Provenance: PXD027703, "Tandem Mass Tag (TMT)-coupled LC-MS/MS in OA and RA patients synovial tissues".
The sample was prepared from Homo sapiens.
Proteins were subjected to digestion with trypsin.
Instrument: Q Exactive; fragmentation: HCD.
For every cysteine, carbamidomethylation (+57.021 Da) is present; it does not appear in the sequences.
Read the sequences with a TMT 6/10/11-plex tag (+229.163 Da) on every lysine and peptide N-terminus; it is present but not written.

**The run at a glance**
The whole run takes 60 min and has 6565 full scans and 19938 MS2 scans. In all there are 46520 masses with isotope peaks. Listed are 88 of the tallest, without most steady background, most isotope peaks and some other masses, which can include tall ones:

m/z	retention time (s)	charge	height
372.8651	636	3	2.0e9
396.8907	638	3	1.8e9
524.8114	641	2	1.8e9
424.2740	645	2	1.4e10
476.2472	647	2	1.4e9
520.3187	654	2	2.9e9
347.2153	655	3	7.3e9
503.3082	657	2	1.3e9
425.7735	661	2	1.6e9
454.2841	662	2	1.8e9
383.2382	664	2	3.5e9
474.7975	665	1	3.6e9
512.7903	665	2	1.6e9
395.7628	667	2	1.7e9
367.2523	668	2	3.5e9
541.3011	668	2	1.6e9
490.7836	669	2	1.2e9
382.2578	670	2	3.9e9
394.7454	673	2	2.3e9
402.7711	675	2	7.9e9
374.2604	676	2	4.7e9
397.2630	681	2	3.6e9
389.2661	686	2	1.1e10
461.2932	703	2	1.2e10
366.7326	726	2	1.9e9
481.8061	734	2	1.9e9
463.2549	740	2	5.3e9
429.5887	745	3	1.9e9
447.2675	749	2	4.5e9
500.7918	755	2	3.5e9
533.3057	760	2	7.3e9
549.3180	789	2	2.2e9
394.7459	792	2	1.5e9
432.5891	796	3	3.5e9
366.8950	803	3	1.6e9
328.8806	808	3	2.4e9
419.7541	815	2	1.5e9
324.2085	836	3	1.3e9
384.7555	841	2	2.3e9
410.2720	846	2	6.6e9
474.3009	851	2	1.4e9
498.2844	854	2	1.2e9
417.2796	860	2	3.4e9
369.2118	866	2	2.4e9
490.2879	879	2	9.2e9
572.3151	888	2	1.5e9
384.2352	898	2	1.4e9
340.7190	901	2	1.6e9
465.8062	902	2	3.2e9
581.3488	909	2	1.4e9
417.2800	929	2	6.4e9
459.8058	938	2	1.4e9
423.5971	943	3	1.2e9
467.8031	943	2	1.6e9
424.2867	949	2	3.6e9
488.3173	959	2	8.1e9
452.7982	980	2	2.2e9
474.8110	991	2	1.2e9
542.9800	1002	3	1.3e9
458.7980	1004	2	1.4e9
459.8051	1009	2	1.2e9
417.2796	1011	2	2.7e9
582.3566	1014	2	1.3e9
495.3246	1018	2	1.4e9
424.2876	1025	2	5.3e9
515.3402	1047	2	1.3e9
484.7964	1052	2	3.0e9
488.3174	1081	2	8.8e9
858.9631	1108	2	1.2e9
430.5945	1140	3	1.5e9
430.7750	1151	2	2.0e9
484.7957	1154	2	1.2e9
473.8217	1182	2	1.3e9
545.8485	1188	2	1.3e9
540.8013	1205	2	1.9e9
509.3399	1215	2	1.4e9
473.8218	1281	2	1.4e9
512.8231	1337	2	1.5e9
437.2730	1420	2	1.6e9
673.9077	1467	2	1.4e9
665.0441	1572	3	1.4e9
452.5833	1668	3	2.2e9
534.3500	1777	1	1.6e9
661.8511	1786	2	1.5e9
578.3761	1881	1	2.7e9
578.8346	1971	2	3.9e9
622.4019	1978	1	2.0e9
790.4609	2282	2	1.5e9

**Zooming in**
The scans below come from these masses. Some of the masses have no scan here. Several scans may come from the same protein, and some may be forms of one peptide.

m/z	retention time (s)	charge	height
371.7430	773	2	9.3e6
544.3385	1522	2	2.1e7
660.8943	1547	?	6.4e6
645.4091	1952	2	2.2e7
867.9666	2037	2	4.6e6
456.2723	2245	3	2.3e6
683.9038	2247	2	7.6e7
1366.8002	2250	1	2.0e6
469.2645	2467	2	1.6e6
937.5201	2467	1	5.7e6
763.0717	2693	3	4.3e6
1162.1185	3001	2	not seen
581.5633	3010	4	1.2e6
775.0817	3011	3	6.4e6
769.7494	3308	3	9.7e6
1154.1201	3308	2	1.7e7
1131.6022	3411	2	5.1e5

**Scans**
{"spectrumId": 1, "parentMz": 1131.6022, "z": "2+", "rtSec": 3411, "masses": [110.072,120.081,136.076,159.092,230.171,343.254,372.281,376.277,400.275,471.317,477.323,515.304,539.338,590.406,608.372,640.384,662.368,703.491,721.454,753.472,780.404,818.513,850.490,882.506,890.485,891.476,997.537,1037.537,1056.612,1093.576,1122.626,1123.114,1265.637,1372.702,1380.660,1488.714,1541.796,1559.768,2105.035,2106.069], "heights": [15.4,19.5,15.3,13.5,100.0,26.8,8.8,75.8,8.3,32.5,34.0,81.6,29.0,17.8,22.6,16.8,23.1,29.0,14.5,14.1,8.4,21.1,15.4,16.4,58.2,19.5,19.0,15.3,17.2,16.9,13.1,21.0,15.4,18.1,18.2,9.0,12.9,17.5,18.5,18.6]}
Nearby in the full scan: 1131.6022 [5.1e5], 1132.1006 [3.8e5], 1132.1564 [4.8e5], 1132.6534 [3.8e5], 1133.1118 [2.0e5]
Labelled peaks:
230.171,cleaved tag
515.304,b3
376.277,y1
890.485,b6
539.338,y2
662.368,b4
120.081,Imm-F
997.537,y6
1372.702,y9
640.384,y3
882.506,y5
1265.637,b9
136.076,Imm-Y
1037.537,b7
753.472,y4
372.281,a2
400.275,b2
Call: GLDFLDFLDDELTYK
Conf.: confident
Other candidates: none
Looks chimeric with: LQHLENELTHDIITK, 2+, precursor 1131.65. Ions: y2 477.323, y3 590.406, b3 608.372, y4 703.491, b4 721.454, y5 818.513, b5 850.490, b7 1093.576

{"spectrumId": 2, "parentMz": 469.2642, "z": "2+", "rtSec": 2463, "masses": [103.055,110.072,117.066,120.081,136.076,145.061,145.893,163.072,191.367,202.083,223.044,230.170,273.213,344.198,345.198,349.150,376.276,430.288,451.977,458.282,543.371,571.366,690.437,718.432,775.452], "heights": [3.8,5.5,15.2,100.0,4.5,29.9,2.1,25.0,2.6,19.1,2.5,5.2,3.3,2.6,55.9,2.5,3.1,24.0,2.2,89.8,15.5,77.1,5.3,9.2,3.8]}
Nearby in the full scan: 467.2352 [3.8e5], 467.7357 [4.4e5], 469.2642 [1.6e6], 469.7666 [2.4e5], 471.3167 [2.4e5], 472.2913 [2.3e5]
Labelled peaks:
120.081,Imm-F
458.282,b2
571.366,b3
345.198,b1
145.061,y2-H2O
163.072,y2
430.288,a2
202.083,y3-H2O
543.371,a3
718.432,b4
690.437,a4
230.170,cleaved tag
775.452,b5
349.150,y4-H2O
Call: DLLFGSG
Conf.: probable
Other candidates: none

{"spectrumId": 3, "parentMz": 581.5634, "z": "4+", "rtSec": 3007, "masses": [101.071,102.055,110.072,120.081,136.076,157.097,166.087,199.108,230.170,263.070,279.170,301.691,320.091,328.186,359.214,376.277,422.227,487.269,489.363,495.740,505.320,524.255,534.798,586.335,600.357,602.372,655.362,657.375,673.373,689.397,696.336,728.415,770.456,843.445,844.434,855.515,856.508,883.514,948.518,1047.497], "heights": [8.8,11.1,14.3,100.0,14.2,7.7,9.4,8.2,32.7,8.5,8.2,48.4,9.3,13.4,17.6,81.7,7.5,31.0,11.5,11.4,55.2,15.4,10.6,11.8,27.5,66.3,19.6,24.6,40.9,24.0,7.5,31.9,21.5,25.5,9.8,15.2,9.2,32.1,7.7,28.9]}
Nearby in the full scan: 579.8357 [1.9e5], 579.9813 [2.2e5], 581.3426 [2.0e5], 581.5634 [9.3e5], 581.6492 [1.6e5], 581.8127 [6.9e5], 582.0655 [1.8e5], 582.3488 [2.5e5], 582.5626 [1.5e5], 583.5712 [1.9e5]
Labelled peaks:
120.081,Imm-F
376.277,y1
602.372,y3
505.320,y2
301.691,y3^2+
230.170,cleaved tag
728.415,b4
487.269,b2
1047.497,b7
600.357,b3
843.445,b5
359.214,b1
328.186,LVD internal
102.055,Imm-E
320.091,DM(+15.99)G internal
101.071,Imm-Q
263.070,DM(+15.99) internal
Call: EQLQDM(+15.99)GLVDLFSPEK
Conf.: confident
Other candidates: none

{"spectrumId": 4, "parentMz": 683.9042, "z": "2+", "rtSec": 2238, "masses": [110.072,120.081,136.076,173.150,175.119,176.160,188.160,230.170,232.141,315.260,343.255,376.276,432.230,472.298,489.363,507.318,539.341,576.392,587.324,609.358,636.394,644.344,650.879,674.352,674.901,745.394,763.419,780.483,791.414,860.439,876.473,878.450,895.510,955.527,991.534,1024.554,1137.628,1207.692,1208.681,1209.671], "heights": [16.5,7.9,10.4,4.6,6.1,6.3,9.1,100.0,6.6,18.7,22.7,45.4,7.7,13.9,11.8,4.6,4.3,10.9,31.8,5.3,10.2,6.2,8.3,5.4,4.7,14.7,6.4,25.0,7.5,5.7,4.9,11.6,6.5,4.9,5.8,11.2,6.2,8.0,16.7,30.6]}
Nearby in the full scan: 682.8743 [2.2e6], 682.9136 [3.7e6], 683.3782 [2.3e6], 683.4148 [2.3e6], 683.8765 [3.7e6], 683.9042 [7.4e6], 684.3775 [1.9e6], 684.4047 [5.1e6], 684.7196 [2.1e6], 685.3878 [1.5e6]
Labelled peaks:
230.170,cleaved tag
376.276,y1
587.324,b3
780.483,y5
343.255,b1
315.260,a1
472.298,b2
489.363,y2
878.450,b6
1024.554,y7
576.392,y3
120.081,Imm-F
791.414,b5
895.510,y6
763.419,a5
644.344,b4
991.534,b7
860.439,b6-H2O
674.901,parent-H2O^2+
Call: IEDGFSLK
Conf.: confident
Other candidates: none

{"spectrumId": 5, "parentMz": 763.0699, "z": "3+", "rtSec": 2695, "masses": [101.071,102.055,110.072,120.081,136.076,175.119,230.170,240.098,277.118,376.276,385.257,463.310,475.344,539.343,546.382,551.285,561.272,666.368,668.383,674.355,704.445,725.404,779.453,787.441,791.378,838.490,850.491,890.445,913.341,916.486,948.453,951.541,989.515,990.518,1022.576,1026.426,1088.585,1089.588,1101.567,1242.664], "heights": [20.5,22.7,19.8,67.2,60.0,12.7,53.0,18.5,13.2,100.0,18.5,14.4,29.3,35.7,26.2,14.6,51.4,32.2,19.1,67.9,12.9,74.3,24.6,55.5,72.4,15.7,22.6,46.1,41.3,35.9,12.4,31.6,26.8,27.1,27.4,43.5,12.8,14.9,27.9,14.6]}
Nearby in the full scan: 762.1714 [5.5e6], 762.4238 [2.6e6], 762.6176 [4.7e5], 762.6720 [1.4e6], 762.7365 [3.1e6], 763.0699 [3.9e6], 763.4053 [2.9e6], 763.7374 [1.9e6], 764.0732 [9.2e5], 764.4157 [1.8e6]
Labelled peaks:
674.355,b4
136.076,Imm-Y
787.441,b5
230.170,cleaved tag
561.272,b3
916.486,b6
666.368,y6
951.541,y9
1101.567,b8
1022.576,y10
779.453,y7
102.055,Imm-E
850.491,y8
101.071,Imm-Q
110.072,Imm-H
385.257,y3
1242.664,y12
175.119,y1
Call: SEDLLEQGYATALSGHPLR at M+1
Conf.: confident
Other candidates: none

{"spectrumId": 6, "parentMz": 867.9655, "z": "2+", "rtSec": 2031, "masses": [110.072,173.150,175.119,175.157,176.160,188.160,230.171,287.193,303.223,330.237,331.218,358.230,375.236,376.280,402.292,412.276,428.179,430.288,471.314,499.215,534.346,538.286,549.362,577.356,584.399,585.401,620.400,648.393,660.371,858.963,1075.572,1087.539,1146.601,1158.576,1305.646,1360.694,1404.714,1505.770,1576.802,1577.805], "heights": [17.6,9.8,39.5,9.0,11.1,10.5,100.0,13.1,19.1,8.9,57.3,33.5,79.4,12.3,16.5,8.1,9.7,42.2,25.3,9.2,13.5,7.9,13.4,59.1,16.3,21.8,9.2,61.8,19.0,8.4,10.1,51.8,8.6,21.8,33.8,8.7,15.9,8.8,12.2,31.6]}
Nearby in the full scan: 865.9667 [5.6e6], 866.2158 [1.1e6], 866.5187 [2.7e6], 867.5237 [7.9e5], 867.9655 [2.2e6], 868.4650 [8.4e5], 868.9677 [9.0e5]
Labelled peaks:
230.171,cleaved tag
375.236,y3
648.393,b4
577.356,b3
331.218,b1
1087.539,y10
430.288,b2
175.119,y1
1305.646,y12
1158.576,y11
303.223,a1
660.371,y6
402.292,a2
1404.714,y13
549.362,a3
1075.572,b8
428.179,PSNE internal
499.215,PSNEA internal
620.400,a4
1360.694,b11
1146.601,b9
858.963,parent-H2O^2+
412.276,b2-H2O
Call: TVFAPSNEAVDSLR
Conf.: confident
Other candidates: none

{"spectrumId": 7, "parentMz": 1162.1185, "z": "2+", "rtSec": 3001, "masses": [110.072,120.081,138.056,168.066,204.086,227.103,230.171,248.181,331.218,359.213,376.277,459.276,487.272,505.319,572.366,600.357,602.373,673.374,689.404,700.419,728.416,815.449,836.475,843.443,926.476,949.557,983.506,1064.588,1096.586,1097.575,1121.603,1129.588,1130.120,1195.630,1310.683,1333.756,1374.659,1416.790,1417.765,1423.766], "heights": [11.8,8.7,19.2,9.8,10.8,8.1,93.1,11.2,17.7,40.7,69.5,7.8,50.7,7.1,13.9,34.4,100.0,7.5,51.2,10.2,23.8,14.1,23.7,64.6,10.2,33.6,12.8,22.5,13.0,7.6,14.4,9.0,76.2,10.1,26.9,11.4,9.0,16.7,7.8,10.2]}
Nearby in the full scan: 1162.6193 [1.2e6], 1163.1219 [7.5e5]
The same neutral mass as scan 3, at another charge and at about the same time. Recurring here: that scan's b1, b2, b3, b4, b5, y1, y2 and y3.
Labelled peaks:
602.373,y3
230.171,cleaved tag
1130.120,parent-CH4SO^2+
376.277,y1
843.443,b5
689.404,y4
487.272,b2
359.213,b1
600.357,b3
949.557,y6
1310.683,b10-CH4SO
728.416,b4
836.475,y5
1064.588,y7
331.218,a1
1416.790,y11-CH4SO
815.449,a5
572.366,a3
1096.586,b8-CH4SO
983.506,b7-CH4SO
1333.756,y10
700.419,a4
926.476,b6-CH4SO
1423.766,b11-CH4SO
120.081,Imm-F
227.103,PE internal
459.276,a2
505.319,y2
Call: EQLQDM(+15.99)GLVDLFSPEK
Conf.: confident
Other candidates: none

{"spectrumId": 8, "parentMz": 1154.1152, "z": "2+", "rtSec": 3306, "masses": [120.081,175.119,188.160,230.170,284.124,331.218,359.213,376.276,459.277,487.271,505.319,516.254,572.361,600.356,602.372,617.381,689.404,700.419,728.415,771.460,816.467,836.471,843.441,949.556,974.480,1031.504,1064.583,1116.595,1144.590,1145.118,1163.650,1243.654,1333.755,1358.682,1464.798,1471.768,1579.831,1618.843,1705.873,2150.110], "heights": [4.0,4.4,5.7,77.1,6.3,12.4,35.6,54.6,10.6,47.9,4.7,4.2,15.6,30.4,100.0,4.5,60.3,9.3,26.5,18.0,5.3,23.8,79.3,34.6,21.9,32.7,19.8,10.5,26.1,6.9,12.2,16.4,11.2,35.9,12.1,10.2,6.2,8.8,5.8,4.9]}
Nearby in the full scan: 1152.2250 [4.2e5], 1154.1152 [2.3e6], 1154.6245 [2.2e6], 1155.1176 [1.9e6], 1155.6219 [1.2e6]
Against scan 7, this peptide measures about 16.01 Da lighter. Recurring here: scan 7's y1, y2, y3, y4, y5, y6, y7 and y10.
Labelled peaks:
602.372,y3
843.441,b5
230.170,cleaved tag
689.404,y4
376.276,y1
487.271,b2
1358.682,b10
359.213,b1
949.556,y6
1031.504,b7
600.356,b3
728.415,b4
1144.590,b8
836.471,y5
974.480,b6
1064.583,y7
1243.654,b9
572.361,a3
331.218,a1
1163.650,y8
1464.798,y11
1333.755,y10
459.277,a2
1116.595,a8
1471.768,b11
700.419,a4
1618.843,b12
1145.118,parent-H2O^2+
1579.831,y12
1705.873,b13
505.319,y2
120.081,Imm-F
Call: EQLQDMGLVDLFSPEK
Conf.: probable
Other candidates: none

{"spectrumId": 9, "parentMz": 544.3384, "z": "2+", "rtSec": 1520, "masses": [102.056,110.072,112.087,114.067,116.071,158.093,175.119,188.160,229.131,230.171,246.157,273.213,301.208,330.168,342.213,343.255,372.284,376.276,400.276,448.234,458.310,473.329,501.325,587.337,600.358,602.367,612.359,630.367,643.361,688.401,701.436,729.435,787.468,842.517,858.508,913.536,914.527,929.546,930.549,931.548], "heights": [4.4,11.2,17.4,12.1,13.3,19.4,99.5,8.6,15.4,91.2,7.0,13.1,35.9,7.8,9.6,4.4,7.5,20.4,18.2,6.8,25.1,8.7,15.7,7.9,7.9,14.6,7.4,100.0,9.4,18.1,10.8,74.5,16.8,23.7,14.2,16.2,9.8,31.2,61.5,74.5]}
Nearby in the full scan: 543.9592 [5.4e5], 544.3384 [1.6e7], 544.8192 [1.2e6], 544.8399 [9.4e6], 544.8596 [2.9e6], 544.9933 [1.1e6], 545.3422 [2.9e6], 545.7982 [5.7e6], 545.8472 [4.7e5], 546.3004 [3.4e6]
Labelled peaks:
630.367,b4
175.119,y1
230.171,cleaved tag
729.435,b5
301.208,b1
458.310,y4
842.517,b6
158.093,y1-NH3
400.276,b2
688.401,y6
112.087,Imm-R-NH3
787.468,y7
501.325,b3
229.131,y2-NH3
273.213,a1
701.436,a5
342.213,y3-NH3
473.329,a3
330.168,VTE internal
372.284,a2
612.359,b4-H2O
246.157,y2
102.056,Imm-E
Call: AVTEVLAR
Conf.: confident
Other candidates: none

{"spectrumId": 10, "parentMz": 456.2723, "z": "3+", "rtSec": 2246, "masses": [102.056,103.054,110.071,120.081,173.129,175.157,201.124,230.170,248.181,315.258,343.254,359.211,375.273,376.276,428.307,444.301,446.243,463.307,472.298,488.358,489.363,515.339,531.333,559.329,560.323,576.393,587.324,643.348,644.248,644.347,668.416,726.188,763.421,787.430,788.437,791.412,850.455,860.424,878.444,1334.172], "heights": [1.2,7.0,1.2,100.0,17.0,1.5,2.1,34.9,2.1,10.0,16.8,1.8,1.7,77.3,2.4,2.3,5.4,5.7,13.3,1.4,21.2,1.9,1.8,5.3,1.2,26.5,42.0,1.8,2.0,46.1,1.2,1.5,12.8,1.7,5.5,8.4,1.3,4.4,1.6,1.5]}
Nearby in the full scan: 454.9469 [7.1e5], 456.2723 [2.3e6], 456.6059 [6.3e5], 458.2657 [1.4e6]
The same neutral mass as scan 4, in a different charge state and at about the same time. Recurring here: scan 4's b2, b3, b4, b5, b6, y1, y2 and y3.
Labelled peaks:
120.081,Imm-F
376.276,y1
644.347,b4
587.324,b3
230.170,cleaved tag
576.393,y3
489.363,y2
173.129,SL-CO internal
343.254,b1
472.298,b2
763.421,a5
315.258,a1
791.412,b5
559.329,a3
444.301,a2
201.124,SL internal
878.444,b6
850.455,a6
102.056,Imm-E
Call: IEDGFSLK
Conf.: confident
Other candidates: none

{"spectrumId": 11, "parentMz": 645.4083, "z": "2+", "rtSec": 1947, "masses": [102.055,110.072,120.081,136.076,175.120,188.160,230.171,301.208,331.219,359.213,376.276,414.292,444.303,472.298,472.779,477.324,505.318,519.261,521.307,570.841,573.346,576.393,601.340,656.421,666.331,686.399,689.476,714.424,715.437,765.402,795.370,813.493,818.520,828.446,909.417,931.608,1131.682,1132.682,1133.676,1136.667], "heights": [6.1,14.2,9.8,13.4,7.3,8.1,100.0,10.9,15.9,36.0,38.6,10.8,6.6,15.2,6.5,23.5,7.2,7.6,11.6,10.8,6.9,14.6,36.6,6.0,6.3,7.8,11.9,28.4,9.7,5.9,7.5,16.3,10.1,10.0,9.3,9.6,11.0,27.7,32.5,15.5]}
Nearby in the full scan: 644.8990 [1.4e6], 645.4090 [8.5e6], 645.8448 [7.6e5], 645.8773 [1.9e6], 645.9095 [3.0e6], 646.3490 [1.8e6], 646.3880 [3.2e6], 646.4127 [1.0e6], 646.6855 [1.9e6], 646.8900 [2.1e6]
Labelled peaks:
230.171,cleaved tag
376.276,y1
601.340,b3
359.213,b1
714.424,b4
477.324,y2
813.493,b5
331.219,a1
472.298,b2
576.393,y3
689.476,y4
818.520,y5
931.608,y6
573.346,a3
444.303,a2
102.055,Imm-E
Call: ELELVTK
Conf.: confident
Other candidates: none
Looks chimeric with: SDSFENPVLQQHFR, 3+, precursor 645.00. Ions: y1 175.120, b3 519.261, b4 666.331, b5 795.370, y6 828.446, b6 909.417

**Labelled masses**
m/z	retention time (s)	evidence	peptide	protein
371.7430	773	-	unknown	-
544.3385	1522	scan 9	AVTEVLAR	SH3GL1
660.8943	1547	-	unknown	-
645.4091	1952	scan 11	ELELVTK	HEXA
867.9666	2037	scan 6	TVFAPSNEAVDSLR	STAB1
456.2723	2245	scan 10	IEDGFSLK	SERPINC1
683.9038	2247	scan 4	IEDGFSLK	SERPINC1
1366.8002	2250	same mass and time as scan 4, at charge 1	IEDGFSLK	SERPINC1
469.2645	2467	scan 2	DLLFGSG	HEXA
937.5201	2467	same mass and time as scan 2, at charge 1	DLLFGSG	HEXA
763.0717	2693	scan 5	SEDLLEQGYATALSGHPLR at M+1	STAB1
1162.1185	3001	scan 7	EQLQDM(+15.99)GLVDLFSPEK	SERPINC1
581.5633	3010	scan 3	EQLQDM(+15.99)GLVDLFSPEK	SERPINC1
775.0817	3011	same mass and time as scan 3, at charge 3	EQLQDM(+15.99)GLVDLFSPEK	SERPINC1
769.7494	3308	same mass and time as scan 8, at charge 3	EQLQDMGLVDLFSPEK	SERPINC1
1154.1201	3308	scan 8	EQLQDMGLVDLFSPEK	SERPINC1
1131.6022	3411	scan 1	GLDFLDFLDDELTYK	STAB1

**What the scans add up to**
- Scans 1, 5 and 6: 3 peptides of Stabilin-1 (STAB1, Q9NY15). These scans cover residues 542-555, 1655-1673 and 2352-2366 of its 2570 residues.
- Scans 2 and 11: 2 peptides of Beta-hexosaminidase subunit alpha (HEXA, P06865). These scans cover residues 70-76 and 403-409 of its 529 residues.
- Scans 3, 4, 7, 8 and 10: 2 peptides of Antithrombin-III (SERPINC1, P01008). These scans cover residues 357-380 of its 464 residues.